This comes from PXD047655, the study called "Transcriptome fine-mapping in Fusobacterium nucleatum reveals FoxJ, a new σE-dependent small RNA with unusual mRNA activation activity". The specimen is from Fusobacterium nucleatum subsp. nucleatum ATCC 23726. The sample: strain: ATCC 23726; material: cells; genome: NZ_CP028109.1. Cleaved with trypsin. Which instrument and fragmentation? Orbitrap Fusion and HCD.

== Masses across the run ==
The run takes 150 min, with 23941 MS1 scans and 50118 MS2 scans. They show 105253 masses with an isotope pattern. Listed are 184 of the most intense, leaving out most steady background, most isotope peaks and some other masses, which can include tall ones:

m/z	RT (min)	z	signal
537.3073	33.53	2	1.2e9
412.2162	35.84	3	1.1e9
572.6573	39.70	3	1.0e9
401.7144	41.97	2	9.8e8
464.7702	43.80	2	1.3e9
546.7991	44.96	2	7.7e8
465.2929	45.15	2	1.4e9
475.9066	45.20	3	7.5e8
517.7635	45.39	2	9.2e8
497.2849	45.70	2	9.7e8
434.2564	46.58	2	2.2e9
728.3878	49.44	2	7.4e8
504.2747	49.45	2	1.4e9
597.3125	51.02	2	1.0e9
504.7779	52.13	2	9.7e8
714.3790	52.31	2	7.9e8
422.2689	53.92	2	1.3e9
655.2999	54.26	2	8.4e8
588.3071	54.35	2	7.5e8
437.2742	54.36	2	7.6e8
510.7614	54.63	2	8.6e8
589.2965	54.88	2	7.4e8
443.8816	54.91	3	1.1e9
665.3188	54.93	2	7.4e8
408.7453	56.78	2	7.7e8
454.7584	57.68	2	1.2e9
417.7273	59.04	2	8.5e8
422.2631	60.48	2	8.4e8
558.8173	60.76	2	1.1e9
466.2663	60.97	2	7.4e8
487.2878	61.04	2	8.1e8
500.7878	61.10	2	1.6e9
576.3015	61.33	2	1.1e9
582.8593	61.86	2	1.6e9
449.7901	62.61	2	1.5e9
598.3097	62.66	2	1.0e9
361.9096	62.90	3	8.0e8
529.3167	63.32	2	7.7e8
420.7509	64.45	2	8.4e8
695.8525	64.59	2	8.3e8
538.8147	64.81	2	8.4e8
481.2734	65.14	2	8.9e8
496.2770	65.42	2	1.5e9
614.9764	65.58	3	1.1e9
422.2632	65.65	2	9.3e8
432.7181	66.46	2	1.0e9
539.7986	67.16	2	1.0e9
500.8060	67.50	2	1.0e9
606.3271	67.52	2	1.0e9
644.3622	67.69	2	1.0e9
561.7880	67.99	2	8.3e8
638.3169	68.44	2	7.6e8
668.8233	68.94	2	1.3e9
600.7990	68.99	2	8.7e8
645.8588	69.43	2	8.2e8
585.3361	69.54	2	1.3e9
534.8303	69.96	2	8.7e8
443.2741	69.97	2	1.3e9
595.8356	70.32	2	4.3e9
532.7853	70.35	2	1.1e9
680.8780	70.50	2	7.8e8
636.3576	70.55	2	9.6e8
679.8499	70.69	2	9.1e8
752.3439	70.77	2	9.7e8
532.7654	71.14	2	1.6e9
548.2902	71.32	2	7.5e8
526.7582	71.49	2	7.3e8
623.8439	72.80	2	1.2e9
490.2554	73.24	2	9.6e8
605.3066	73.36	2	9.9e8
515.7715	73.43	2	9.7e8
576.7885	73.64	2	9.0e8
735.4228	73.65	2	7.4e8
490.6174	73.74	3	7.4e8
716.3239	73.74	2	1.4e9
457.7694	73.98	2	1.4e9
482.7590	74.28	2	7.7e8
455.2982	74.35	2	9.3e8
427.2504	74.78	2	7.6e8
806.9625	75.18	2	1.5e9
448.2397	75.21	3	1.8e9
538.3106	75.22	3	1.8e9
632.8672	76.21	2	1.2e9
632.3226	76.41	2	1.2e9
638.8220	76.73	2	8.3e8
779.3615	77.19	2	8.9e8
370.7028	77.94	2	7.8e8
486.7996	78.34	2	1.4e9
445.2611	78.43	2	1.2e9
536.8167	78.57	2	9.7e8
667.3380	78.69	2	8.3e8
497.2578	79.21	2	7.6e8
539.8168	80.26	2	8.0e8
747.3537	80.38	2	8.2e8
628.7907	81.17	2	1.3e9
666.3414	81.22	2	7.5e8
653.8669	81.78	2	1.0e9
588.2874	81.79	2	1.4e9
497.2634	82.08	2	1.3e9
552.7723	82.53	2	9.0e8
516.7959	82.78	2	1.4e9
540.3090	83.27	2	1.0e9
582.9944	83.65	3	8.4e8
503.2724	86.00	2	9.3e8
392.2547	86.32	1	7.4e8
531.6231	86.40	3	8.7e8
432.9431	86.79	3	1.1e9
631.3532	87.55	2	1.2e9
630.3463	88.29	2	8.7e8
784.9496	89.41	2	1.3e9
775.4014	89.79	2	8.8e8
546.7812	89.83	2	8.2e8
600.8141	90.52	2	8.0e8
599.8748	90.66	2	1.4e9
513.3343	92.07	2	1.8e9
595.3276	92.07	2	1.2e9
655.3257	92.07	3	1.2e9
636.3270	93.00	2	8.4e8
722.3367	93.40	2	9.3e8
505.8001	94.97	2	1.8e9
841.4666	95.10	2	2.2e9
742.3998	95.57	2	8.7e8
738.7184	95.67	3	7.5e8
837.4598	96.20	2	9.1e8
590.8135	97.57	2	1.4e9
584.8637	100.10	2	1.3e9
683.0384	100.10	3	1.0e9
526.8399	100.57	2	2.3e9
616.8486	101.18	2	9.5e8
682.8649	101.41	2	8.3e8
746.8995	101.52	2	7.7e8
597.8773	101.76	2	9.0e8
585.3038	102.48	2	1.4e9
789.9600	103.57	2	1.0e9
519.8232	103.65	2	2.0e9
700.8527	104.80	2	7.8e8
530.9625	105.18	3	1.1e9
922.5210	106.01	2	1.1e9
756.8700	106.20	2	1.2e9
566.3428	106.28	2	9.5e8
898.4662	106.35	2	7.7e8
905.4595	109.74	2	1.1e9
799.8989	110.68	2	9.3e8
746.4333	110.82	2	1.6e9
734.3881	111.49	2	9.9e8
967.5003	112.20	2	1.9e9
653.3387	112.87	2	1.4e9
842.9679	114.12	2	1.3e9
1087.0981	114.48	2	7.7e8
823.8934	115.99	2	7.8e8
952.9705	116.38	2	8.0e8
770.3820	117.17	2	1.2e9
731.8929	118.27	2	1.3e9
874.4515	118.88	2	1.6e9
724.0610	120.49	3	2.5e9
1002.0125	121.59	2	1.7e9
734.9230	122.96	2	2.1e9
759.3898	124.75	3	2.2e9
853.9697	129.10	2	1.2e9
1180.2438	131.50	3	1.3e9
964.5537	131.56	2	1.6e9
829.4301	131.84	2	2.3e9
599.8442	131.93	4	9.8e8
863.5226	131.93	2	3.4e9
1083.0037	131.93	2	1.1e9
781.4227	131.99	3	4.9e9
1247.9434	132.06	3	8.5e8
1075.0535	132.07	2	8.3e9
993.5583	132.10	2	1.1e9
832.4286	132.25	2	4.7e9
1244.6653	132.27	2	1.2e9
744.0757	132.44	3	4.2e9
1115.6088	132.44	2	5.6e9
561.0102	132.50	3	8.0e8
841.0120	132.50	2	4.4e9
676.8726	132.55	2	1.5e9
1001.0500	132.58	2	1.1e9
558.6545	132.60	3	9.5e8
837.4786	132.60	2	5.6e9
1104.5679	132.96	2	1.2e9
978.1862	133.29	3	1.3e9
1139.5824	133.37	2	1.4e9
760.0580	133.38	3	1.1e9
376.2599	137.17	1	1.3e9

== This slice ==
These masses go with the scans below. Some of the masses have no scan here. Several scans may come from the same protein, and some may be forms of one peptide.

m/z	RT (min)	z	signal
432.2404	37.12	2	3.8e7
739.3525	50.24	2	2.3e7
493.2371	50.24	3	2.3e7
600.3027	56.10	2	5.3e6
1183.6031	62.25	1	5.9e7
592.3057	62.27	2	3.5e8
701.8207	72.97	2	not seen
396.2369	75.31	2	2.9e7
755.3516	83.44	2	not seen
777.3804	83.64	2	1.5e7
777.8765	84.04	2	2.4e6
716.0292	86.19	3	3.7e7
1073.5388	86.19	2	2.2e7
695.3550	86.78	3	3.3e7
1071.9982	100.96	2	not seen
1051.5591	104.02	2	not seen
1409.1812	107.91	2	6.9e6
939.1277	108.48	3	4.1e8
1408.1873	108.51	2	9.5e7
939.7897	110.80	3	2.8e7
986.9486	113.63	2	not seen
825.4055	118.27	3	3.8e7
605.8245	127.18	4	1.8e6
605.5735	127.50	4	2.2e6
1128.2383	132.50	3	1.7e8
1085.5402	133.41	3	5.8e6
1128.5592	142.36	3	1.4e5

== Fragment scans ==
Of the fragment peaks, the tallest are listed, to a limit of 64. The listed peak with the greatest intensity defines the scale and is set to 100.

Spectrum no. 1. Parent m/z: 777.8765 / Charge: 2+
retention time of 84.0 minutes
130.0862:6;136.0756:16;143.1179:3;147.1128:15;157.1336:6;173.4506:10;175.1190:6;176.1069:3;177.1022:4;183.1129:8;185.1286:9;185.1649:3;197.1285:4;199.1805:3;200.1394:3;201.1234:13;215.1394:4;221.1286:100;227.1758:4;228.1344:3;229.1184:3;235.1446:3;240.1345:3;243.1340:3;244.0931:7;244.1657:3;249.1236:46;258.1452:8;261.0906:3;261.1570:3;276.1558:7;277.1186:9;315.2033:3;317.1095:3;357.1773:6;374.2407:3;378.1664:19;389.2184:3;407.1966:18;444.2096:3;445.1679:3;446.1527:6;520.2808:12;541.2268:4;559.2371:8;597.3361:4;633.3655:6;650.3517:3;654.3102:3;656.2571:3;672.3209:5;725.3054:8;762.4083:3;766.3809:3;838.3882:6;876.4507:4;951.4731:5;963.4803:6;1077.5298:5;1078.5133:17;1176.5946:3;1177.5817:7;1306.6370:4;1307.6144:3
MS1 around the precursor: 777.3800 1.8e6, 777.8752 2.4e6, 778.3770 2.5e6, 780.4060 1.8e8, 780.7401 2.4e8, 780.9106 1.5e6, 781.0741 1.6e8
Fragment annotation: 147.1128 is y1, 276.1558 is y2, 407.1966 is y3, 520.2808 is y4, 633.3655 is y5, 762.4083 is y6, 876.4507 is y7, 963.4803 is y8, 1078.5133 is y9, 1177.5817 is y10, 249.1236 is b2, 378.1664 is b3, 130.0862 is y1-NH3, 258.1452 is y2-H2O, 221.1286 is a2, 199.1805 is internal LI-CO, 201.1234 is internal EV-CO, 215.1394 is internal EL-CO, 227.1758 is internal LI, 229.1184 is internal EV, 243.1340 is internal EL, 244.0931 is internal NE, 261.0906 is internal ME, 277.1186 is internal FE, 317.1095 is internal N(deam)SN, 357.1773 is internal NEL, 444.2096 is internal SNEL, 446.1527 is internal N(deam)SNE
Shortlist: {"TFEVN(deam)SNELIMEK": 0.95}

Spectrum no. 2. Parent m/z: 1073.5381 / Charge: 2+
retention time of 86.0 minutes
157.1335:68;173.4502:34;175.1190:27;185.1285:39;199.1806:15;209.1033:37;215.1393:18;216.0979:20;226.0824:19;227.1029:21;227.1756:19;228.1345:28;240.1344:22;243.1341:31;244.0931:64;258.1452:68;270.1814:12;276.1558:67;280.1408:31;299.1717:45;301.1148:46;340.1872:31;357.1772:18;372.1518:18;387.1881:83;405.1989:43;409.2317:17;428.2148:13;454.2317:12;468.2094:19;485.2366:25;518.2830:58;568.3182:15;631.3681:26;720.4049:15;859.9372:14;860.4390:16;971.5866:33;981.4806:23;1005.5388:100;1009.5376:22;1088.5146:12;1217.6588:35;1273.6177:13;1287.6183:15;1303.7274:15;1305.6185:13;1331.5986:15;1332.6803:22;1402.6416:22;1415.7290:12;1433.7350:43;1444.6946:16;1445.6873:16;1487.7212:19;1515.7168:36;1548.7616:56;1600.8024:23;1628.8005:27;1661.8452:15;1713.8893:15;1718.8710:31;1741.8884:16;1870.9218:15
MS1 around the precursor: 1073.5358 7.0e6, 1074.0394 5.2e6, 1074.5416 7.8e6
Fragment annotation: 276.1558 is y2, 405.1989 is y3, 518.2830 is y4, 631.3681 is y5, 971.5866 is y8, 1217.6588 is y10, 1332.6803 is y11, 1433.7350 is y12, 1548.7616 is y13, 1661.8452 is y14, 1718.8710 is y15, 859.9372 is y15^2+, 981.4806 is y17^2+, 185.1285 is b2, 299.1717 is b3, 428.2148 is b4, 485.2366 is b5, 1331.5986 is b12, 1402.6416 is b13, 1515.7168 is b14, 1628.8005 is b15, 1741.8884 is b16, 1870.9218 is b17, 258.1452 is y2-H2O, 387.1881 is y3-H2O, 1415.7290 is y12-H2O, 468.2094 is b5-NH3, 157.1335 is a2, 1487.7212 is a14, 1600.8024 is a15, 1713.8893 is a16, 199.1806 is internal II-CO, 215.1393 is internal IE-CO, 216.0979 is internal NE-CO, 226.0824 is internal NE-H2O, 227.1756 is internal II, 228.1345 is internal IN, 243.1341 is internal IE, 244.0931 is internal NE, 301.1148 is internal NEG, 357.1772 is internal INE, 860.4390 is y15^2+ isotope
Shortlist: {"AINEGIDTDMDRAIIIEEK": 0.99}

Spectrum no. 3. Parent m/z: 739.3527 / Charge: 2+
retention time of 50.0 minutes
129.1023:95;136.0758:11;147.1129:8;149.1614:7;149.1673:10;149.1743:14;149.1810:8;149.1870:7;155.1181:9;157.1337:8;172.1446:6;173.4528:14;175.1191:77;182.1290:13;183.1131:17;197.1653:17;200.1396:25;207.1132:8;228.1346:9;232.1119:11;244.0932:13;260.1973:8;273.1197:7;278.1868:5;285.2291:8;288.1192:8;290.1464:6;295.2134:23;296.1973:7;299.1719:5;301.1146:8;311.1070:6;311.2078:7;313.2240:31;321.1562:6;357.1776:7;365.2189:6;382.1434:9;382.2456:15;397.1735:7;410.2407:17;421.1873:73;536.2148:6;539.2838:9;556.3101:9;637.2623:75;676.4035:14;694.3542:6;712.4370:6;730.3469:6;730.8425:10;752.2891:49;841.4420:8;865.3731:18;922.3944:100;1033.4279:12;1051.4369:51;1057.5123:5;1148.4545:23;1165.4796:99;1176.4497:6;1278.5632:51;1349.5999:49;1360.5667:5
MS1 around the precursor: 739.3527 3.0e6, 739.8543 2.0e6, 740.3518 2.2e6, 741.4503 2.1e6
Fragment annotation: 175.1191 is y1, 290.1464 is y2, 421.1873 is y3, 536.2148 is y4, 637.2623 is y5, 752.2891 is y6, 865.3731 is y7, 922.3944 is y8, 1051.4369 is y9, 1165.4796 is y10, 1278.5632 is y11, 1349.5999 is y12, 200.1396 is b2, 313.2240 is b3, 556.3101 is b5, 841.4420 is b8, 1057.5123 is b10, 273.1197 is y2-NH3, 1033.4279 is y9-H2O, 1148.4545 is y10-NH3, 182.1290 is b2-H2O, 183.1131 is b2-NH3, 295.2134 is b3-H2O, 296.1973 is b3-NH3, 410.2407 is b4-NH3, 539.2838 is b5-NH3, 172.1446 is a2, 285.2291 is a3, 730.3469 is prec-H2O^2+, 730.8425 is prec-NH3^2+, 228.1346 is internal IN, 244.0932 is internal NE, 299.1719 is internal AIN, 301.1146 is internal NEG, 357.1776 is internal INE
Shortlist: {"KAINEGIDTDMDR": 0.99}

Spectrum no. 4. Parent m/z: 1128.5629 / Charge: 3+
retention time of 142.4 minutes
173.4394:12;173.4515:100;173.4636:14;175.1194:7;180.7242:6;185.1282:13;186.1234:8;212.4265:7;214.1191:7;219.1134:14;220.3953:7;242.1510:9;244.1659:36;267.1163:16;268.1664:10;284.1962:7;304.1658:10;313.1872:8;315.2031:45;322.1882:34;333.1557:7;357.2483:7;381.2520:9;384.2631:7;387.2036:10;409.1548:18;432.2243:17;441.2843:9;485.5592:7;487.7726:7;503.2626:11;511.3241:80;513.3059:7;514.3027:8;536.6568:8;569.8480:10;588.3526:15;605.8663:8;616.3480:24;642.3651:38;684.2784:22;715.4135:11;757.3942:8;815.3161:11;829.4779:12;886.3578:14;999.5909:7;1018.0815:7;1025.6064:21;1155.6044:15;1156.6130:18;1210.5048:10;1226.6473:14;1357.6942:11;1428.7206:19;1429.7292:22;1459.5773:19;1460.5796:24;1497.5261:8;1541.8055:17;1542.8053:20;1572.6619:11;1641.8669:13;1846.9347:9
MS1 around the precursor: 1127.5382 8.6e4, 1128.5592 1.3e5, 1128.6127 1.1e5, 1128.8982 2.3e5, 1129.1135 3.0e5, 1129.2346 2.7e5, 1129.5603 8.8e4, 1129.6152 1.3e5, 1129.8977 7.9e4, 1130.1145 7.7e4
Fragment annotation: 175.1194 is y1, 322.1882 is y2, 219.1134 is y3^2+, 684.2784 is y5, 815.3161 is y6, 886.3578 is y7, 1459.5773 is y13, 1572.6619 is y14, 829.4779 is b7, 1025.6064 is b9, 513.3059 is b9^2+, 569.8480 is b10^2+, 1460.5796 is y13 isotope
Shortlist: {"KIETFPLPVIAVIN(deam)GFALGGGC(cam)ELAMSC(cam)DFR": 0.90}

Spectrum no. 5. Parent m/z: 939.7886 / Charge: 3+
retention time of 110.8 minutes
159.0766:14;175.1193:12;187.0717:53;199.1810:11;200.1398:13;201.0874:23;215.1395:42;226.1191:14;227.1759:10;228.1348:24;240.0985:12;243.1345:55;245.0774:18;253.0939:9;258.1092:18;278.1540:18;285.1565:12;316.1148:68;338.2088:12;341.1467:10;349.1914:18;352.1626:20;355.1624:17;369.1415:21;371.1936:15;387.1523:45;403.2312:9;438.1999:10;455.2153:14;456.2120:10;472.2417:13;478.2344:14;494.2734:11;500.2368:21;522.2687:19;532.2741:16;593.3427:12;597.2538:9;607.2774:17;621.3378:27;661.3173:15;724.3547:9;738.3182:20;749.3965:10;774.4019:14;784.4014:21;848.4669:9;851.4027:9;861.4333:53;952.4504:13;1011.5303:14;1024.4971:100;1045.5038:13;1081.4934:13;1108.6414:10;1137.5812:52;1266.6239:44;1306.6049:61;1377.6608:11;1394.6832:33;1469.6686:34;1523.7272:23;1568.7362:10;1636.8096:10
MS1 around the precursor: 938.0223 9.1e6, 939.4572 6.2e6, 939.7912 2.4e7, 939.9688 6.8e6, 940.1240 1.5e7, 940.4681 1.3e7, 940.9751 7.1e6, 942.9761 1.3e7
Fragment annotation: 278.1540 is y2, 349.1914 is y3, 478.2344 is y4, 607.2774 is y5, 738.3182 is y6, 851.4027 is y7, 952.4504 is y8, 1081.4934 is y9, 1306.6049 is y11, 1469.6686 is y12, 1568.7362 is y13, 1024.4971 is y17^2+, 187.0717 is b2, 316.1148 is b3, 387.1523 is b4, 500.2368 is b5, 369.1415 is b4-H2O, 597.2538 is b6-NH3, 159.0766 is a2, 472.2417 is a5, 200.1398 is internal LN-CO, 201.0874 is internal EA, 215.1395 is internal TL, 226.1191 is internal PQ, 228.1348 is internal LN, 240.0985 is internal QE-H2O, 245.0774 is internal DE, 258.1092 is internal QE, 355.1624 is internal PQE, 456.2120 is internal PQET
Shortlist: {"ADEALNVGLVNH(ox)VYPQETLMEEAMK": 0.98}

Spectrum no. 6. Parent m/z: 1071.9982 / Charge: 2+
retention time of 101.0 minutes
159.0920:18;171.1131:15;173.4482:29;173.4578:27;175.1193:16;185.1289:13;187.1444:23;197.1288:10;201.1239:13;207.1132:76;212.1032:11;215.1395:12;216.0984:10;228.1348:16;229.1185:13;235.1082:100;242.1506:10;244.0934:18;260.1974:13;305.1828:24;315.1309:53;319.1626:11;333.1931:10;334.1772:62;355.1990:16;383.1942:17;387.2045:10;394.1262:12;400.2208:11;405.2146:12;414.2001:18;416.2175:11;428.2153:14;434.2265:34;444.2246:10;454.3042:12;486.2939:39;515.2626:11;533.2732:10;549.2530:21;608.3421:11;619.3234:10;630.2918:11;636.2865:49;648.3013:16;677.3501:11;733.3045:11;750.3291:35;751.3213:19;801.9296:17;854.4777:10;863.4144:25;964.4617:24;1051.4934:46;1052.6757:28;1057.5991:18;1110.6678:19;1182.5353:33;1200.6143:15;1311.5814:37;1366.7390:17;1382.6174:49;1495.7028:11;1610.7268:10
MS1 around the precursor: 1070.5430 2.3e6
Fragment annotation: 305.1828 is y3, 434.2265 is y4, 549.2530 is y5, 636.2865 is y6, 750.3291 is y7, 863.4144 is y8, 964.4617 is y9, 1051.4934 is y10, 1182.5353 is y11, 1311.5814 is y12, 1382.6174 is y13, 1495.7028 is y14, 1610.7268 is y15, 235.1082 is b2, 334.1772 is b3, 405.2146 is b4, 533.2732 is b6, 648.3013 is b7, 416.2175 is y4-H2O, 733.3045 is y7-NH3, 387.2045 is b4-H2O, 444.2246 is b5-H2O, 515.2626 is b6-H2O, 630.2918 is b7-H2O, 207.1132 is a2, 171.1131 is internal VA, 185.1289 is internal IA, 187.1444 is internal TL-CO, 197.1288 is internal TL-H2O, 201.1239 is internal DI-CO, 215.1395 is internal TL, 228.1348 is internal LN, 229.1185 is internal DI, 244.0934 is internal GAD, 315.1309 is internal AGAD
Shortlist: {"SFVAGADIAEMSTLNSDEGTK": 0.99}

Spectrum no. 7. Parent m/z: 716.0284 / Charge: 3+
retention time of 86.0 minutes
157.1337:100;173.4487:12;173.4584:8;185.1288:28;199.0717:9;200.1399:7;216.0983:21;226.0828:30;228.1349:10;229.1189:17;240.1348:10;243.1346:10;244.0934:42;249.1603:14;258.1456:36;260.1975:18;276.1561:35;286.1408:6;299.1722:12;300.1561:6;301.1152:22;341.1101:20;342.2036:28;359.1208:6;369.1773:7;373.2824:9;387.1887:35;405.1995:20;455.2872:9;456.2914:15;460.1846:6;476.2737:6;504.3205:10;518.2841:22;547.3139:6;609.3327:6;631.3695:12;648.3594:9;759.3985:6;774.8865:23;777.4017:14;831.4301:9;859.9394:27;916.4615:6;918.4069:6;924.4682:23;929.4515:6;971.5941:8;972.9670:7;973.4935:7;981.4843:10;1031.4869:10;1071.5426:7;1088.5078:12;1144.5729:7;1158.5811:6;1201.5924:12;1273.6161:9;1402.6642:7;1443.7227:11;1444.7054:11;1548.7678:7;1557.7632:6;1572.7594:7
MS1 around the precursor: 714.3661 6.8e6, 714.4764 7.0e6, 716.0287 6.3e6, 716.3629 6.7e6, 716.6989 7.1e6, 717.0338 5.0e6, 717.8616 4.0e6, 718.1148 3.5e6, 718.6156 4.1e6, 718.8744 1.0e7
The same neutral mass as scan 2, at another charge and at about the same time. Shared peaks include that scan's y2, y3, y4, y5, y8, y13, y15^2+ and y17^2+.
Fragment annotation: 276.1561 is y2, 405.1995 is y3, 518.2841 is y4, 631.3695 is y5, 971.5941 is y8, 609.3327 is y10^2+, 1548.7678 is y13, 774.8865 is y13^2+, 831.4301 is y14^2+, 859.9394 is y15^2+, 924.4682 is y16^2+, 981.4843 is y17^2+, 185.1288 is b2, 299.1722 is b3, 258.1456 is y2-H2O, 387.1887 is y3-H2O, 972.9670 is y17-NH3^2+, 157.1337 is a2, 200.1399 is internal IN-CO, 216.0983 is internal NE-CO, 226.0828 is internal NE-H2O, 228.1349 is internal IN, 229.1189 is internal ID, 243.1346 is internal IE, 244.0934 is internal NE, 286.1408 is internal GID, 300.1561 is internal EGI, 301.1152 is internal NEG
Shortlist: {"AINEGIDTDMDRAIIIEEK": 0.99}

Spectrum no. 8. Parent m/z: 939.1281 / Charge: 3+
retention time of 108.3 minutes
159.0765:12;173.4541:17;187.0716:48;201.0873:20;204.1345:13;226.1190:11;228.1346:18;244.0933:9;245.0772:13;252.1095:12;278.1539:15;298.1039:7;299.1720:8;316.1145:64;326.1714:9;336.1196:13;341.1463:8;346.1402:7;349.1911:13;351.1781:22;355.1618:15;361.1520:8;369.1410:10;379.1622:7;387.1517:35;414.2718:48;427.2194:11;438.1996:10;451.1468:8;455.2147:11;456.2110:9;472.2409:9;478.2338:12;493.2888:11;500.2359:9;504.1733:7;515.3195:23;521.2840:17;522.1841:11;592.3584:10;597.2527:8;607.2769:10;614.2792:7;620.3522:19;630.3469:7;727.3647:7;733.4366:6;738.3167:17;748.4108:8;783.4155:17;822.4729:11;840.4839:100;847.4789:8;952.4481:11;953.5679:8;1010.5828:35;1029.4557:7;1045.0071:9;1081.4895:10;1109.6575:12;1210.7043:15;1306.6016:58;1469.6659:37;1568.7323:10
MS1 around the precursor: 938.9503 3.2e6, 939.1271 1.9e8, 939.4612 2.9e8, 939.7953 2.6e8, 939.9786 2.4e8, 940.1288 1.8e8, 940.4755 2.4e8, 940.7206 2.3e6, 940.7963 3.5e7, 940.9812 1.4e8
Fragment annotation: 278.1539 is y2, 349.1911 is y3, 478.2338 is y4, 607.2769 is y5, 738.3167 is y6, 952.4481 is y8, 1081.4895 is y9, 1306.6016 is y11, 1469.6659 is y12, 1568.7323 is y13, 1045.0071 is y18^2+, 187.0716 is b2, 316.1145 is b3, 387.1517 is b4, 500.2359 is b5, 614.2792 is b6, 727.3647 is b7, 361.1520 is y6-NH3^2+, 298.1039 is b3-H2O, 369.1410 is b4-H2O, 597.2527 is b6-NH3, 159.0765 is a2, 472.2409 is a5, 299.1720 is internal ALN, 351.1781 is internal VNH, 355.1618 is internal PQE, 456.2110 is internal PQET
Shortlist: {"ADEALNIGLVNHVYPQETLMEEAMK": 0.99}
Likely also present: ADGYDFTVGIPLDTPIGK, charge 2, m/z 939.98; its peaks: 204.1345 is y2, 244.0933 is b3, 414.2718 is y4, 515.3195 is y5, 522.1841 is b5, 630.3469 is y6, 840.4839 is y8, 953.5679 is y9, 1010.5828 is y10, 1109.6575 is y11, 1210.7043 is y12

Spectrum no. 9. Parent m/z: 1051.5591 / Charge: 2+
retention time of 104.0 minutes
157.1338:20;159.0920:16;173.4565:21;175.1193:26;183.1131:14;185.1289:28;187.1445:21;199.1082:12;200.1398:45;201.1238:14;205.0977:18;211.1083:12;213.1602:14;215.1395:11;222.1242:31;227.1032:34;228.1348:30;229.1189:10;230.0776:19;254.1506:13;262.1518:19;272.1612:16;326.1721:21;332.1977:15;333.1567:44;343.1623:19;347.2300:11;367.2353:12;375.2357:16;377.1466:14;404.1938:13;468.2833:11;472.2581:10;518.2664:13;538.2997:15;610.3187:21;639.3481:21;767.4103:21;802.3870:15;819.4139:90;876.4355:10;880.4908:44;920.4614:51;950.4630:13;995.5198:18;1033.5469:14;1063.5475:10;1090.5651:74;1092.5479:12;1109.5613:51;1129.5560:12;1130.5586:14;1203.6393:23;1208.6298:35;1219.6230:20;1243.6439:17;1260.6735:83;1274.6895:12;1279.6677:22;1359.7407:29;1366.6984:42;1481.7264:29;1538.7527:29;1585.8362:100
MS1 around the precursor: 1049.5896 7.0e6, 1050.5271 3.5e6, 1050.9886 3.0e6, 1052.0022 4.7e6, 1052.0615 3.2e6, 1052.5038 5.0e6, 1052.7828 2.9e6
Fragment annotation: 175.1193 is y1, 518.2664 is y5, 819.4139 is y8, 920.4614 is y9, 1033.5469 is y10, 1090.5651 is y11, 1260.6735 is y13, 1359.7407 is y14, 1585.8362 is y16, 185.1289 is b2, 332.1977 is b3, 802.3870 is y8-NH3, 1243.6439 is y13-NH3, 995.5198 is b10-NH3, 157.1338 is a2, 228.1348 is internal GLG, 254.1506 is internal GIT-H2O, 272.1612 is internal GIT, 326.1721 is internal PEV, 333.1567 is internal FGQ
Shortlist: {"AIFGQPEVGLGITPGFGGTQR": 0.99}

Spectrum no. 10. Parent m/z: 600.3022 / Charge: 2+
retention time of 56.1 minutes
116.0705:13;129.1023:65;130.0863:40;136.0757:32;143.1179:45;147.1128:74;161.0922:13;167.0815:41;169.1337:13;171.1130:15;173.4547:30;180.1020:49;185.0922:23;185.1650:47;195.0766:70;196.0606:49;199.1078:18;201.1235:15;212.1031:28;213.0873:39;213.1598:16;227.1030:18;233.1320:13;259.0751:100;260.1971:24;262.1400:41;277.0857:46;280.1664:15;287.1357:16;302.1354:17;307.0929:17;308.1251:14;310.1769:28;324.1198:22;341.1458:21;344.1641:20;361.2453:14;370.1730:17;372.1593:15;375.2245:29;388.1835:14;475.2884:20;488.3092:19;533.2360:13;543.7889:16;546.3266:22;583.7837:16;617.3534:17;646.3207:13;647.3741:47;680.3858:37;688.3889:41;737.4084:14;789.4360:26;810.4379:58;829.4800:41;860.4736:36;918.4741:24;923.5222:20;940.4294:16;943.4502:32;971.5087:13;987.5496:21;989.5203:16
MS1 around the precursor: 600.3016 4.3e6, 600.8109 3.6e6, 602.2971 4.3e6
Fragment annotation: 147.1128 is y1, 260.1971 is y2, 361.2453 is y3, 475.2884 is y4, 546.3266 is y5, 647.3741 is y6, 810.4379 is y7, 923.5222 is y8, 277.0857 is b2, 129.1023 is y1-H2O, 130.0863 is y1-NH3, 213.0873 is b2-CH4SO, 259.0751 is b2-H2O, 372.1593 is b3-H2O, 287.1357 is internal TAN, 388.1835 is internal TANT, 136.0757 is immonium Y
Shortlist: {"EM(ox)IYTANTIK": 0.99}
Likely also present: NPEATAEIIDK, charge 2, m/z 600.81; its peaks: 212.1031 is b2, 262.1400 is y2, 341.1458 is b3, 375.2245 is y3, 488.3092 is y4, 617.3534 is y5, 688.3889 is y6, 789.4360 is y7, 860.4736 is y8, 989.5203 is y9

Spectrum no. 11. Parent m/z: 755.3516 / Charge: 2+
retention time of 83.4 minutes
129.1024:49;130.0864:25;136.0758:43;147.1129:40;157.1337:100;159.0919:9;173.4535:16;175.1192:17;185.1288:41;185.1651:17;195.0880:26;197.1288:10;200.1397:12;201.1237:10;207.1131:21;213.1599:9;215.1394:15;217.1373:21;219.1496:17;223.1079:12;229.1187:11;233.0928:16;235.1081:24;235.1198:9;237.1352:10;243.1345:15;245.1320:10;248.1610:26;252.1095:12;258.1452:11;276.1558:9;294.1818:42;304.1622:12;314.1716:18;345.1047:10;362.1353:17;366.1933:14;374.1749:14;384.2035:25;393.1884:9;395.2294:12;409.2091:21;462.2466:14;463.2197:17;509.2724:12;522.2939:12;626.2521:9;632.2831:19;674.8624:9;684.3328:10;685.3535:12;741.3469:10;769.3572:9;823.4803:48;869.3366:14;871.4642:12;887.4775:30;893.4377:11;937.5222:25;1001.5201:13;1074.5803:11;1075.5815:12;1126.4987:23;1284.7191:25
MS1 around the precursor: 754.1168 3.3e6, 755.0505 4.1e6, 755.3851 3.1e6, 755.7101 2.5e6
Fragment annotation: 147.1129 is y1, 248.1610 is y2, 395.2294 is y3, 509.2724 is y4, 769.3572 is y6, 1126.4987 is y9, 632.2831 is y10^2+, 384.2035 is b3, 741.3469 is b6, 129.1024 is y1-H2O, 130.0864 is y1-NH3, 366.1933 is b3-H2O, 219.1496 is a2, 159.0919 is immonium W
Shortlist: {"FVHGNWMENFTK": 0.99}

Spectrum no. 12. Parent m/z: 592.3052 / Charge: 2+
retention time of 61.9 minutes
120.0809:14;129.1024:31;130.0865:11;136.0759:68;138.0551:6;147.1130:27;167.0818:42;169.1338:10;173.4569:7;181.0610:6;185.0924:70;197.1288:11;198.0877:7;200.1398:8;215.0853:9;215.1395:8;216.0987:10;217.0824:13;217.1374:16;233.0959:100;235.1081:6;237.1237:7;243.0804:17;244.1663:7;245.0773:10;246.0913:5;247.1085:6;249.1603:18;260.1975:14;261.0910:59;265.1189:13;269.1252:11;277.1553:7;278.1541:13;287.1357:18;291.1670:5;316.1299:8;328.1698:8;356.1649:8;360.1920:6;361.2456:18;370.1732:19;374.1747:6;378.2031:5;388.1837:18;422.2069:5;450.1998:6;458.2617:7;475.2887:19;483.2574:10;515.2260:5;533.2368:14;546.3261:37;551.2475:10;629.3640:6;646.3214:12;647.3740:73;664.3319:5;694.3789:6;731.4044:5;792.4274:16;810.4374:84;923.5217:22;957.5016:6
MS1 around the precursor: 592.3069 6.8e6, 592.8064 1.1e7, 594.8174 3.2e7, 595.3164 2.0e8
Compared with scan 10, the neutral mass is about 15.99 Da lighter. Shared peaks include that scan's y1, y2, y3, y4, y5, y6, y7 and y8. Shifted by that mass: scan 10's b2 to 261.0910.
Fragment annotation: 147.1130 is y1, 260.1975 is y2, 361.2456 is y3, 475.2887 is y4, 546.3261 is y5, 647.3740 is y6, 810.4374 is y7, 923.5217 is y8, 261.0910 is b2, 374.1747 is b3, 129.1024 is y1-H2O, 130.0865 is y1-NH3, 458.2617 is y4-NH3, 629.3640 is y6-H2O, 792.4274 is y7-H2O, 243.0804 is b2-H2O, 356.1649 is b3-H2O, 233.0959 is a2, 197.1288 is internal TI-H2O, 198.0877 is internal NT-H2O, 215.1395 is internal TI, 216.0987 is internal NT, 237.1237 is internal YT-CO, 247.1085 is internal YT-H2O, 249.1603 is internal IY-CO, 265.1189 is internal YT, 269.1252 is internal TAN-H2O, 277.1553 is internal IY, 287.1357 is internal TAN, 360.1920 is internal IYT-H2O, 378.2031 is internal IYT, 388.1837 is internal TANT, 450.1998 is internal YTAN, 136.0759 is immonium Y
Shortlist: {"EMIYTANTIK": 0.99}

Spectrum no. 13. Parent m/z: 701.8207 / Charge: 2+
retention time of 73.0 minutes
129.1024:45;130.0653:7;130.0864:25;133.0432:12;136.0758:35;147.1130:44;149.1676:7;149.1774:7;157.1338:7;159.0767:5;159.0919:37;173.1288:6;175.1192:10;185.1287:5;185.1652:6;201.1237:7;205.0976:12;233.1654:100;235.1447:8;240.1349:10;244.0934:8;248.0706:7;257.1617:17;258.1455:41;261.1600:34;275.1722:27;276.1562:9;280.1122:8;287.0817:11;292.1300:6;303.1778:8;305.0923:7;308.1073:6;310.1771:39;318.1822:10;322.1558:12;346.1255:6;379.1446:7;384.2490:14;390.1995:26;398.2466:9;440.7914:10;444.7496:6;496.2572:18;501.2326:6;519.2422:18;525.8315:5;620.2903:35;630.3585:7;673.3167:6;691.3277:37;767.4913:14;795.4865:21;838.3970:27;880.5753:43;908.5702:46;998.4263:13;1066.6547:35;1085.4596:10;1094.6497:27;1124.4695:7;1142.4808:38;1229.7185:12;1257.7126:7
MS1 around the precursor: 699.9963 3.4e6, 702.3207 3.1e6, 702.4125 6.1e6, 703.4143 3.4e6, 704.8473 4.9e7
Fragment annotation: 147.1130 is y1, 275.1722 is y2, 390.1995 is y3, 519.2422 is y4, 620.2903 is y5, 691.3277 is y6, 838.3970 is y7, 998.4263 is y8, 1085.4596 is y9, 1142.4808 is y10, 261.1600 is b2, 318.1822 is b3, 129.1024 is y1-H2O, 130.0864 is y1-NH3, 257.1617 is y2-H2O, 258.1455 is y2-NH3, 501.2326 is y4-H2O, 673.3167 is y6-H2O, 1124.4695 is y10-H2O, 233.1654 is a2, 205.0976 is internal FG, 244.0934 is internal DQ, 248.0706 is internal SC(cam), 280.1122 is internal C(cam)F-CO, 287.0817 is internal GSC(cam)-H2O, 292.1300 is internal FGS, 305.0923 is internal GSC(cam), 308.1073 is internal C(cam)F, 346.1255 is internal TED, 379.1446 is internal C(cam)FA, 133.0432 is immonium C(cam)
Shortlist: {"LFGSC(cam)FATEDQK": 0.99}

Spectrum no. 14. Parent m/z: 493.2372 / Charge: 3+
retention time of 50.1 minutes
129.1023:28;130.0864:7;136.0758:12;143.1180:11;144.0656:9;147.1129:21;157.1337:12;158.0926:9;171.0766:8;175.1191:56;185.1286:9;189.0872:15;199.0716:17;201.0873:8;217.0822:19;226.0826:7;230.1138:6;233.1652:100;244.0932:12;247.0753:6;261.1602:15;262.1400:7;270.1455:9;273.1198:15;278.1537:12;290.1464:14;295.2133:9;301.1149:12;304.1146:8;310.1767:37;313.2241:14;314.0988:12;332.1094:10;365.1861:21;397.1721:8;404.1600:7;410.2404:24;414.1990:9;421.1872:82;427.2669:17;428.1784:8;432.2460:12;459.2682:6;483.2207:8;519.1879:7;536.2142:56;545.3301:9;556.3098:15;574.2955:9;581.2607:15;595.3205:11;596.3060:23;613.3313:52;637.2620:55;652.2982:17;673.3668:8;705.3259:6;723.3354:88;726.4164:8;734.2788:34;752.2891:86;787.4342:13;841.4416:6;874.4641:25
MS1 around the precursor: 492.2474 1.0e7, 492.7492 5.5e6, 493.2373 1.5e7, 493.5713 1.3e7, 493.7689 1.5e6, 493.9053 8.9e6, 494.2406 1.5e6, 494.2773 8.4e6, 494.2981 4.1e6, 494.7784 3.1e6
Same neutral mass as scan 3, in a different charge state and at about the same time. Recurring here: that scan's b5, b8, y1, y2, y3, y4, y5 and y6.
Fragment annotation: 175.1191 is y1, 290.1464 is y2, 421.1872 is y3, 536.2142 is y4, 637.2620 is y5, 752.2891 is y6, 313.2241 is b3, 427.2669 is b4, 556.3098 is b5, 613.3313 is b6, 726.4164 is b7, 841.4416 is b8, 652.2982 is b12^2+, 158.0926 is y1-NH3, 273.1198 is y2-NH3, 404.1600 is y3-NH3, 519.1879 is y4-NH3, 734.2788 is y6-H2O, 295.2133 is b3-H2O, 410.2404 is b4-NH3, 270.1455 is b5-NH3^2+, 595.3205 is b6-H2O, 596.3060 is b6-NH3, 157.1337 is internal AI-CO, 185.1286 is internal AI, 189.0872 is internal DT-CO, 199.0716 is internal DT-H2O, 217.0822 is internal DT, 226.0826 is internal NE-H2O, 244.0932 is internal NE, 247.0753 is internal DM, 301.1149 is internal NEG, 314.0988 is internal DTD-H2O, 332.1094 is internal DTD, 414.1990 is internal INEG
Shortlist: {"KAINEGIDTDMDR": 0.99}

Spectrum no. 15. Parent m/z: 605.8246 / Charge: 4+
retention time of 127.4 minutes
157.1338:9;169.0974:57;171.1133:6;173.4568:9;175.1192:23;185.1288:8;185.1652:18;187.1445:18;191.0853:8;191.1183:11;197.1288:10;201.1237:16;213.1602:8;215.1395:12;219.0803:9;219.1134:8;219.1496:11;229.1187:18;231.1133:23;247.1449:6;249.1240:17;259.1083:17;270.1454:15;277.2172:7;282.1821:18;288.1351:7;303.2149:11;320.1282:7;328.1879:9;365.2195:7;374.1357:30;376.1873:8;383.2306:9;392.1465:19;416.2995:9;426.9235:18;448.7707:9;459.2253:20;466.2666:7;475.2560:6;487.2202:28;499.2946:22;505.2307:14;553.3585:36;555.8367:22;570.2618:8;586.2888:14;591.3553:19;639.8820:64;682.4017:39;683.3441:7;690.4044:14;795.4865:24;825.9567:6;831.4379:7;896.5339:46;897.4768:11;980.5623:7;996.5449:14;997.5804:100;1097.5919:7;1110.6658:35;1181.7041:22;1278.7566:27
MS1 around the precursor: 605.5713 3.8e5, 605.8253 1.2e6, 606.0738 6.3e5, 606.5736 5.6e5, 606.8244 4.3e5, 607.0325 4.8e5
Fragment annotation: 175.1192 is y1, 303.2149 is y2, 416.2995 is y3, 553.3585 is y4, 682.4017 is y5, 795.4865 is y6, 896.5339 is y7, 448.7707 is y7^2+, 997.5804 is y8, 499.2946 is y8^2+, 1110.6658 is y9, 555.8367 is y9^2+, 1181.7041 is y10, 591.3553 is y10^2+, 1278.7566 is y11, 639.8820 is y11^2+, 426.9235 is y11^3+, 690.4044 is y12^2+, 392.1465 is b3, 505.2307 is b4, 980.5623 is y8-NH3, 825.9567 is y15-H2O^2+, 259.1083 is b2-H2O, 374.1357 is b3-H2O, 487.2202 is b4-H2O, 586.2888 is b5-H2O, 249.1240 is a2, 157.1338 is internal AI-CO, 169.0974 is internal PA, 185.1288 is internal AI, 185.1652 is internal LV-CO, 187.1445 is internal IT-CO, 191.0853 is internal SM-CO, 191.1183 is internal FA-CO, 197.1288 is internal IT-H2O, 201.1237 is internal DL-CO, 213.1602 is internal LV, 215.1395 is internal IT, 219.0803 is internal SM, 219.1134 is internal FA, 219.1496 is internal VF-CO, 229.1187 is internal DL, 247.1449 is internal VF, 270.1454 is internal TPA, 282.1821 is internal PAI, 320.1282 is internal SMT, 328.1879 is internal DLV, 376.1873 is internal FDL, 383.2306 is internal TPAI, 475.2560 is internal FDLV
Shortlist: {"EFDLVFASMTPAITTIEHIKR as its M+1 isotope": 0.99}

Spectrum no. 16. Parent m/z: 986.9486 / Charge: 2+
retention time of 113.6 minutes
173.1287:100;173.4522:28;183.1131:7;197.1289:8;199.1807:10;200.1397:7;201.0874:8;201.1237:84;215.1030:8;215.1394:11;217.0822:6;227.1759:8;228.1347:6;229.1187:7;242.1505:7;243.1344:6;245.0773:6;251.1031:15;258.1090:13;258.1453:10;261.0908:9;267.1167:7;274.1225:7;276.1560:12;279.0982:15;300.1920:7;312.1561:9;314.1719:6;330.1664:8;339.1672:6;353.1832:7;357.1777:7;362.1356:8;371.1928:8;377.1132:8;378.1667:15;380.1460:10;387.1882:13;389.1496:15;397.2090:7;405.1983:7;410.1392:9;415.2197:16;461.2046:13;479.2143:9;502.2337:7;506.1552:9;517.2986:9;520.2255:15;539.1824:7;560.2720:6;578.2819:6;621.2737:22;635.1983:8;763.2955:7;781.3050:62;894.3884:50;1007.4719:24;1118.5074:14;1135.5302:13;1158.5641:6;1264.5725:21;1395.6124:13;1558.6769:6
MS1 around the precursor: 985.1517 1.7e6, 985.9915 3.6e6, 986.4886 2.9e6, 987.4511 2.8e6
Fragment annotation: 276.1560 is y2, 405.1983 is y3, 520.2255 is y4, 621.2737 is y5, 781.3050 is y6, 894.3884 is y7, 1007.4719 is y8, 1135.5302 is y9, 1264.5725 is y10, 1395.6124 is y11, 1558.6769 is y12, 201.1237 is b2, 300.1920 is b3, 415.2197 is b4, 578.2819 is b5, 258.1453 is y2-H2O, 387.1882 is y3-H2O, 763.2955 is y6-H2O, 1118.5074 is y9-NH3, 183.1131 is b2-H2O, 397.2090 is b4-H2O, 560.2720 is b5-H2O, 173.1287 is a2, 199.1807 is internal II-CO, 215.1030 is internal VD, 217.0822 is internal TD, 227.1759 is internal II, 242.1505 is internal QI, 245.0773 is internal DE, 251.1031 is internal DY-CO, 258.1090 is internal EQ, 261.0908 is internal ME, 274.1225 is internal IC(cam), 279.0982 is internal DY, 314.1719 is internal VVD, 353.1832 is internal EQI-H2O, 371.1928 is internal EQI, 377.1132 is internal C(cam)TD, 378.1667 is internal VDY, 389.1496 is internal MEQ, 410.1392 is internal DYM, 502.2337 is internal MEQI, 506.1552 is internal C(cam)TDE, 539.1824 is internal DYME
Shortlist: {"TVVDYMEQIIC(cam)TDEEK": 0.99}

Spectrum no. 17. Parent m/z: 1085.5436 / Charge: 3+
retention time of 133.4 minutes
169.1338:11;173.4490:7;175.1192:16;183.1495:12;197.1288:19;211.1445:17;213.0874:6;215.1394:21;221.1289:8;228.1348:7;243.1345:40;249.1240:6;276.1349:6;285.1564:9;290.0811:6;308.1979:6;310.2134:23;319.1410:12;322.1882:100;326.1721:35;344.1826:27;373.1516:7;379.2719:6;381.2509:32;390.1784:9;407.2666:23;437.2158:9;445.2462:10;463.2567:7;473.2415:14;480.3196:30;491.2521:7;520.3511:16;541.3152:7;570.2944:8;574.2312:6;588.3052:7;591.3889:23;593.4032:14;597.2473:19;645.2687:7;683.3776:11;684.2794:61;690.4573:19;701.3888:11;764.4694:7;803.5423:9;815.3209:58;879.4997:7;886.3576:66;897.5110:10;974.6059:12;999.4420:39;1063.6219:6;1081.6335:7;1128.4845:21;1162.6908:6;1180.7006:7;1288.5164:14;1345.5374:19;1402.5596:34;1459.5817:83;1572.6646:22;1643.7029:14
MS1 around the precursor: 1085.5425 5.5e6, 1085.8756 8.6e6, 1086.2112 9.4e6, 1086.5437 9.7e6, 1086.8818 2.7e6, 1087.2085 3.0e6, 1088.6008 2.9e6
Relative to scan 4, the neutral mass is about 129.06 Da lighter. Shared peaks include scan 4's y1, y2, y5, y6, y7, y13 and y14.
Fragment annotation: 175.1192 is y1, 322.1882 is y2, 437.2158 is y3, 597.2473 is y4, 684.2794 is y5, 815.3209 is y6, 886.3576 is y7, 999.4420 is y8, 1128.4845 is y9, 1288.5164 is y10, 1345.5374 is y11, 1402.5596 is y12, 1459.5817 is y13, 1572.6646 is y14, 1643.7029 is y15, 243.1345 is b2, 344.1826 is b3, 491.2521 is b4, 588.3052 is b5, 701.3888 is b6, 897.5110 is b8, 1081.6335 is b10, 1180.7006 is b11, 326.1721 is b3-H2O, 473.2415 is b4-H2O, 570.2944 is b5-H2O, 683.3776 is b6-H2O, 879.4997 is b8-H2O, 1063.6219 is b10-H2O, 1162.6908 is b11-H2O, 215.1394 is a2, 463.2567 is a4, 169.1338 is internal PV-CO, 183.1495 is internal PL-CO, 197.1288 is internal PV, 211.1445 is internal PL, 221.1289 is internal TF-CO, 228.1348 is internal IN, 249.1240 is internal TF, 276.1349 is internal GFA, 285.1564 is internal ING, 290.0811 is internal C(cam)E, 308.1979 is internal PLP, 310.2134 is internal LPV, 319.1410 is internal NGF, 381.2509 is internal PVIA, 390.1784 is internal NGFA, 407.2666 is internal PLPV, 480.3196 is internal PVIAV, 520.3511 is internal PLPVI, 591.3889 is internal PLPVIA, 593.4032 is internal PVIAVI
Shortlist: {"IETFPLPVIAVINGFALGGGC(cam)ELAMSC(cam)DFR": 0.99}

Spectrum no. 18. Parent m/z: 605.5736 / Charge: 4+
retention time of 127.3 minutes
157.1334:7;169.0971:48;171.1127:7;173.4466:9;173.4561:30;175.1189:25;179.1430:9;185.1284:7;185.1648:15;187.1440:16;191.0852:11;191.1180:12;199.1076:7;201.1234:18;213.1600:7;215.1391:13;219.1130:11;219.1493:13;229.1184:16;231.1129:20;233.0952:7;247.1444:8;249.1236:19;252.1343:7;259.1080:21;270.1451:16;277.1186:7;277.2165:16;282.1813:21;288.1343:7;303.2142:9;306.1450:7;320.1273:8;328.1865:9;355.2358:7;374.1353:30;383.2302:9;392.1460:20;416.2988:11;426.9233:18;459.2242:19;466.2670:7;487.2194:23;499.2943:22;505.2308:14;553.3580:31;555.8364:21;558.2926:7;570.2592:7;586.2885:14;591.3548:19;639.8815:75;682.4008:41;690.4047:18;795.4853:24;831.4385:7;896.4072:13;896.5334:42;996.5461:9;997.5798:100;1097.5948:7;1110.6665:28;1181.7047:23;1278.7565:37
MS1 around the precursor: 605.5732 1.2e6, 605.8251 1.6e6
Fragment annotation: 175.1189 is y1, 303.2142 is y2, 416.2988 is y3, 553.3580 is y4, 682.4008 is y5, 795.4853 is y6, 896.5334 is y7, 997.5798 is y8, 499.2943 is y8^2+, 1110.6665 is y9, 555.8364 is y9^2+, 1181.7047 is y10, 591.3548 is y10^2+, 1278.7565 is y11, 639.8815 is y11^2+, 426.9233 is y11^3+, 690.4047 is y12^2+, 277.1186 is b2, 392.1460 is b3, 505.2308 is b4, 259.1080 is b2-H2O, 374.1353 is b3-H2O, 487.2194 is b4-H2O, 586.2885 is b5-H2O, 249.1236 is a2, 157.1334 is internal AI-CO, 169.0971 is internal PA, 171.1127 is internal TP-CO, 185.1284 is internal AI, 185.1648 is internal LV-CO, 187.1440 is internal IT-CO, 191.1180 is internal FA-CO, 199.1076 is internal TP, 201.1234 is internal DL-CO, 213.1600 is internal LV, 215.1391 is internal IT, 219.1130 is internal FA, 219.1493 is internal VF-CO, 229.1184 is internal DL, 233.0952 is internal MT, 247.1444 is internal VF, 252.1343 is internal TPA-H2O, 270.1451 is internal TPA, 282.1813 is internal PAI, 288.1343 is internal FAS-H2O, 306.1450 is internal FAS, 320.1273 is internal SMT, 328.1865 is internal DLV, 383.2302 is internal TPAI
Shortlist: {"EFDLVFASMTPAITTIEHIKR": 0.99}

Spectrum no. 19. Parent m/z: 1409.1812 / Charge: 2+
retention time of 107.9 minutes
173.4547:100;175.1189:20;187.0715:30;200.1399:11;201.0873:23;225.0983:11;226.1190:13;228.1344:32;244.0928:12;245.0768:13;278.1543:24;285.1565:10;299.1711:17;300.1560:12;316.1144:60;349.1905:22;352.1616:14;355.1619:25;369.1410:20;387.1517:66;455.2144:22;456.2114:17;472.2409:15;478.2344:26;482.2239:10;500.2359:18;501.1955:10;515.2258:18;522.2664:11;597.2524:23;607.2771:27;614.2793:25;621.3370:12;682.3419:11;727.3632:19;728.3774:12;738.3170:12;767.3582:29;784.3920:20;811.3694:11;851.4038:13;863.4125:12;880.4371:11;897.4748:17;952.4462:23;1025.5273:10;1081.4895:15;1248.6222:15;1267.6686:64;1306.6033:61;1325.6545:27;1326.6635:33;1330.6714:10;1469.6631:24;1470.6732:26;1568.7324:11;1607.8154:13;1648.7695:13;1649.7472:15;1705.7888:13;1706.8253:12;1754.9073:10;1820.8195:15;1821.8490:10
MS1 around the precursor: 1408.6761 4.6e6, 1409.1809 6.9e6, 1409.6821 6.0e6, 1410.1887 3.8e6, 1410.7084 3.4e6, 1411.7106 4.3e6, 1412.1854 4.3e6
Same neutral mass as scan 5, at another charge, but 3 min earlier. Recurring here: that scan's y5, y6, y7, y8, y9, y11, y12 and y13.
Fragment annotation: 278.1543 is y2, 349.1905 is y3, 478.2344 is y4, 607.2771 is y5, 738.3170 is y6, 851.4038 is y7, 952.4462 is y8, 1081.4895 is y9, 1306.6033 is y11, 1469.6631 is y12, 1568.7324 is y13, 187.0715 is b2, 316.1144 is b3, 387.1517 is b4, 500.2359 is b5, 614.2793 is b6, 369.1410 is b4-H2O, 482.2239 is b5-H2O, 597.2524 is b6-NH3, 1330.6714 is b13-H2O, 472.2409 is a5, 299.1711 is internal ALN, 355.1619 is internal PQE, 456.2114 is internal PQET, 1470.6732 is y12 isotope
Shortlist: {"ADEALNVGLVNH(ox)VYPQETLMEEAMK": 0.90}

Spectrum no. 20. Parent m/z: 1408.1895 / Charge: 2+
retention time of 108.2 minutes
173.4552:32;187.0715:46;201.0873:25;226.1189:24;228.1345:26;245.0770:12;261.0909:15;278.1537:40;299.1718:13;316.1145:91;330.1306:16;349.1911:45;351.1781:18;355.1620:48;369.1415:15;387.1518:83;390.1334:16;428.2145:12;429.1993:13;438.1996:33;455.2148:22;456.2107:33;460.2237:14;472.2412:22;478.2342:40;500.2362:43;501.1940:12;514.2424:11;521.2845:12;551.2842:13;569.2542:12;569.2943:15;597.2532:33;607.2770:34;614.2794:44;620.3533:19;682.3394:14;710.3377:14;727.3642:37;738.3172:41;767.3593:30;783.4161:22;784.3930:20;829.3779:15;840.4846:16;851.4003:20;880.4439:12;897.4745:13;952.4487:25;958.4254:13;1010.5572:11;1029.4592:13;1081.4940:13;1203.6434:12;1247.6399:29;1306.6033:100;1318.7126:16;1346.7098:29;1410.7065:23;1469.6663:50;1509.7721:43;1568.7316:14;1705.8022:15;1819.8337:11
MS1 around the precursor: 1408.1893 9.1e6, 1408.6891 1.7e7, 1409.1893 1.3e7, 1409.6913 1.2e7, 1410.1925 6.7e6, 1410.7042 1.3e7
The same neutral mass as scan 8, at another charge and at about the same time. Shared peaks include scan 8's y4, y5, y6, y8, y9, y11, y12 and y13.
Fragment annotation: 278.1537 is y2, 349.1911 is y3, 478.2342 is y4, 607.2770 is y5, 738.3172 is y6, 851.4003 is y7, 952.4487 is y8, 1081.4940 is y9, 1306.6033 is y11, 1469.6663 is y12, 1568.7316 is y13, 1705.8022 is y14, 1819.8337 is y15, 187.0715 is b2, 316.1145 is b3, 387.1518 is b4, 500.2362 is b5, 614.2794 is b6, 727.3642 is b7, 897.4745 is b9, 1247.6399 is b12, 1346.7098 is b13, 1509.7721 is b14, 460.2237 is y4-H2O, 369.1415 is b4-H2O, 597.2532 is b6-NH3, 710.3377 is b7-NH3, 767.3593 is b8-NH3, 880.4439 is b9-NH3, 472.2412 is a5, 1318.7126 is a13, 201.0873 is internal EA, 226.1189 is internal PQ, 228.1345 is internal LN, 245.0770 is internal DE, 261.0909 is internal ME, 299.1718 is internal ALN, 330.1306 is internal EEA, 351.1781 is internal VNH, 355.1620 is internal PQE, 390.1334 is internal MEE, 428.2145 is internal EALN, 429.1993 is internal DEAL, 456.2107 is internal PQET, 514.2424 is internal NHVY, 569.2943 is internal PQETL
Shortlist: {"ADEALNIGLVNHVYPQETLMEEAMK": 0.99}

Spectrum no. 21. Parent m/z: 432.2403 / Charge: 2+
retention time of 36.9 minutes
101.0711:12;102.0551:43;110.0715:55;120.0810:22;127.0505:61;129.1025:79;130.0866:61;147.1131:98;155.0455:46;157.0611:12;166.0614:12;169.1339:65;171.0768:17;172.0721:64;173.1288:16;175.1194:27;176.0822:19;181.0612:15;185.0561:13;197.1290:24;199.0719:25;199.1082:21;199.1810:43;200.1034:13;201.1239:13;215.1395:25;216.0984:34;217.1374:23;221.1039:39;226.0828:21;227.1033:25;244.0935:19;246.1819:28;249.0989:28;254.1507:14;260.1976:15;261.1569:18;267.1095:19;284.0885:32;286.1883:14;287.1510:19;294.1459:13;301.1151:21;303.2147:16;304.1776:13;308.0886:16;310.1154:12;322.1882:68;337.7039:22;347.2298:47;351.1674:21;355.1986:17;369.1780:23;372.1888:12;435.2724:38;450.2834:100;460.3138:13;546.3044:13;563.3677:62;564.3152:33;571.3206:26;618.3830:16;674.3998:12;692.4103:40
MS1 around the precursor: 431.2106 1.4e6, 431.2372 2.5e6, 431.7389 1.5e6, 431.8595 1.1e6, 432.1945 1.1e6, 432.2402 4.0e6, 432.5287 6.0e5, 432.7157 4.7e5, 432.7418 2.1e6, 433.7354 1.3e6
Fragment annotation: 147.1131 is y1, 303.2147 is y2, 450.2834 is y3, 563.3677 is y4, 692.4103 is y5, 172.0721 is b2, 301.1151 is b3, 129.1025 is y1-H2O, 130.0866 is y1-NH3, 286.1883 is y2-NH3, 674.3998 is y5-H2O, 337.7039 is y5-H2O^2+, 155.0455 is b2-NH3, 284.0885 is b3-NH3, 546.3044 is internal EIFR, 102.0551 is immonium E, 120.0810 is immonium F
Shortlist: {"GNEIFRK": 0.99}

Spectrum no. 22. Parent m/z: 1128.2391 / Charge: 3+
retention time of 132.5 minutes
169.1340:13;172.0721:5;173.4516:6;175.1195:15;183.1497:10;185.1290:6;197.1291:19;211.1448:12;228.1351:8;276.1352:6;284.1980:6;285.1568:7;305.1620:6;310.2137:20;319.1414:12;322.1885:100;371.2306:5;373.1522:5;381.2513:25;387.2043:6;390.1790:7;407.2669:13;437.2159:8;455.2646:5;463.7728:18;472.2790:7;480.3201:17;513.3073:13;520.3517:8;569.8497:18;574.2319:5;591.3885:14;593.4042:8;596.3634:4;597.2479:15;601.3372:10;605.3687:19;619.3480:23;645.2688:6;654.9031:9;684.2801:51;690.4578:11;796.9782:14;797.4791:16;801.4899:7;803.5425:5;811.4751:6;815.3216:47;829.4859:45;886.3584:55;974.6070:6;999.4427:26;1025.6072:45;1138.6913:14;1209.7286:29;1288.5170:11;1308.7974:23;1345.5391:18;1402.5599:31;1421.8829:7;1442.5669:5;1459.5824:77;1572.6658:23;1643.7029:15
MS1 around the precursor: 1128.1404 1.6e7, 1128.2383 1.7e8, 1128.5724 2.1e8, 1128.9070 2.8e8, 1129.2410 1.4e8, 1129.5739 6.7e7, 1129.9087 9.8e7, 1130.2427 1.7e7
Relative to scan 4, the neutral mass is about 0.97 Da lighter. The peaks in common include scan 4's b10^2+, y1, y2, y5, y6, y7, y13 and y14.
Fragment annotation: 175.1195 is y1, 322.1885 is y2, 437.2159 is y3, 597.2479 is y4, 684.2801 is y5, 815.3216 is y6, 886.3584 is y7, 999.4427 is y8, 1288.5170 is y10, 1345.5391 is y11, 1402.5599 is y12, 1459.5824 is y13, 1572.6658 is y14, 1643.7029 is y15, 371.2306 is b3, 472.2790 is b4, 619.3480 is b5, 829.4859 is b7, 463.7728 is b8^2+, 1025.6072 is b9, 513.3073 is b9^2+, 1138.6913 is b10, 569.8497 is b10^2+, 1209.7286 is b11, 605.3687 is b11^2+, 1308.7974 is b12, 654.9031 is b12^2+, 1421.8829 is b13, 796.9782 is b15^2+, 305.1620 is y2-NH3, 1442.5669 is y13-NH3, 601.3372 is b5-H2O, 811.4751 is b7-H2O, 455.2646 is b8-NH3^2+, 596.3634 is b11-H2O^2+, 801.4899 is a7, 169.1340 is internal PV-CO, 172.0721 is internal NG, 183.1497 is internal PL-CO, 185.1290 is internal IA, 197.1291 is internal PV, 211.1448 is internal PL, 228.1351 is internal IN, 276.1352 is internal GFA, 284.1980 is internal VIA, 285.1568 is internal ING, 310.2137 is internal LPV, 319.1414 is internal NGF, 381.2513 is internal PVIA, 390.1790 is internal NGFA, 407.2669 is internal PLPV, 480.3201 is internal PVIAV, 520.3517 is internal PLPVI, 591.3885 is internal PLPVIA, 593.4042 is internal PVIAVI, 797.4791 is b15^2+ isotope
Shortlist: {"KIETFPLPVIAVINGFALGGGC(cam)ELAMSC(cam)DFR": 0.99}

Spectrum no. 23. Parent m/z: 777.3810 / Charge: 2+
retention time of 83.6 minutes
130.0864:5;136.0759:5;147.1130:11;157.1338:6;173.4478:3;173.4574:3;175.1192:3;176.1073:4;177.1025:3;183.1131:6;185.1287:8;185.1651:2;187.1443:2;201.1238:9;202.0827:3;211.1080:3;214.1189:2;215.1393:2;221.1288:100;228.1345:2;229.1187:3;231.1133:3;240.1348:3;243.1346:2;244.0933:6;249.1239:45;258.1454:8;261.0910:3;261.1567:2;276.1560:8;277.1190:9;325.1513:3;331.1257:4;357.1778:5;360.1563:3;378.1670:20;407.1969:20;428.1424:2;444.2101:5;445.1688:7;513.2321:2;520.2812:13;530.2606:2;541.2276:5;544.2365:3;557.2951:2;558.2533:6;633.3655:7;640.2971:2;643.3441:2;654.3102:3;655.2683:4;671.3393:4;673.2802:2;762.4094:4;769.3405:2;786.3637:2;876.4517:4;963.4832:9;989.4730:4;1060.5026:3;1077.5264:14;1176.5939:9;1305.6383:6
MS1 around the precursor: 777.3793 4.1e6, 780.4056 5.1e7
Against scan 1, this peptide measures about 0.99 Da lighter. The peaks in common include that scan's y1, y2, y3, y4, y5, y6, y7 and y8. Shifted by that mass: that scan's y9 to 1077.5264, y10 to 1176.5939.
Fragment annotation: 147.1130 is y1, 276.1560 is y2, 407.1969 is y3, 520.2812 is y4, 633.3655 is y5, 762.4094 is y6, 876.4517 is y7, 963.4832 is y8, 1077.5264 is y9, 1176.5939 is y10, 1305.6383 is y11, 249.1239 is b2, 378.1670 is b3, 130.0864 is y1-NH3, 258.1454 is y2-H2O, 1060.5026 is y9-NH3, 530.2606 is y9-H2O^2+, 231.1133 is b2-H2O, 360.1563 is b3-H2O, 221.1288 is a2, 201.1238 is internal EV-CO, 202.0827 is internal NS, 211.1080 is internal EV-H2O, 214.1189 is internal VN, 215.1393 is internal EL-CO, 229.1187 is internal EV, 243.1346 is internal EL, 244.0933 is internal NE, 261.0910 is internal ME, 277.1190 is internal FE, 331.1257 is internal SNE, 357.1778 is internal NEL, 444.2101 is internal SNEL, 445.1688 is internal NSNE
Shortlist: {"TFEVNSNELIMEK": 0.99}

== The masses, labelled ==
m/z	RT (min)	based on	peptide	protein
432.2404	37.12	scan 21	GNEIFRK	crt
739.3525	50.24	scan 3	KAINEGIDTDMDR	crt
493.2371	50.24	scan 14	KAINEGIDTDMDR	crt
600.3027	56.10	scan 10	EM(ox)IYTANTIK	crt
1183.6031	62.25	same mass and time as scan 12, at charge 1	EMIYTANTIK	crt
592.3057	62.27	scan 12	EMIYTANTIK	crt
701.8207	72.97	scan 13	LFGSC(cam)FATEDQK	crt
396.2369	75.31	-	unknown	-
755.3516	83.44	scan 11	FVHGNWMENFTK	Methyltransferase domain protein (D5RC30)
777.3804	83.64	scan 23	TFEVNSNELIMEK	folE
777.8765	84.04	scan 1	TFEVN(deam)SNELIMEK	folE
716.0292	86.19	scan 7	AINEGIDTDMDRAIIIEEK	crt
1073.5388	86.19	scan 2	AINEGIDTDMDRAIIIEEK	crt
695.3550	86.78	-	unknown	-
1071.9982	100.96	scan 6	SFVAGADIAEMSTLNSDEGTK	crt
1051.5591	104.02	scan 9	AIFGQPEVGLGITPGFGGTQR	crt
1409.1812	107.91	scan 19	ADEALNVGLVNH(ox)VYPQETLMEEAMK	a variant or close relative of crt
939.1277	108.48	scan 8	ADEALNIGLVNHVYPQETLMEEAMK	crt
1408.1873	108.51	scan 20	ADEALNIGLVNHVYPQETLMEEAMK	crt
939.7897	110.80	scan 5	ADEALNVGLVNH(ox)VYPQETLMEEAMK	a variant or close relative of crt
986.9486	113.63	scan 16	TVVDYMEQIIC(cam)TDEEK	Methyltransferase domain protein (D5RC30)
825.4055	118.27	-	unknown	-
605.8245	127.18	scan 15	EFDLVFASMTPAITTIEHIKR as its M+1 isotope	Methyltransferase domain protein (D5RC30)
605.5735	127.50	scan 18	EFDLVFASMTPAITTIEHIKR	Methyltransferase domain protein (D5RC30)
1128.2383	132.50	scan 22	KIETFPLPVIAVINGFALGGGC(cam)ELAMSC(cam)DFR	crt
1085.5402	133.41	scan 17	IETFPLPVIAVINGFALGGGC(cam)ELAMSC(cam)DFR	crt
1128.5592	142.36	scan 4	KIETFPLPVIAVIN(deam)GFALGGGC(cam)ELAMSC(cam)DFR	crt

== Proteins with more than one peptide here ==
- Scans 2, 3, 4, 5, 6, 7, 8, 9, 10, 12, 13, 14, 17, 19, 20, 21 and 22: 11 peptides of Enoyl-CoA hydratase/isomerase family protein (crt, D5RAC1) or of its close relatives.
- Scans 11, 15, 16 and 18: 3 peptides of Methyltransferase domain protein (HMPREF0397_0765, D5RC30). These scans cover residues 111-122, 125-145 and 217-232 of its 266 residues.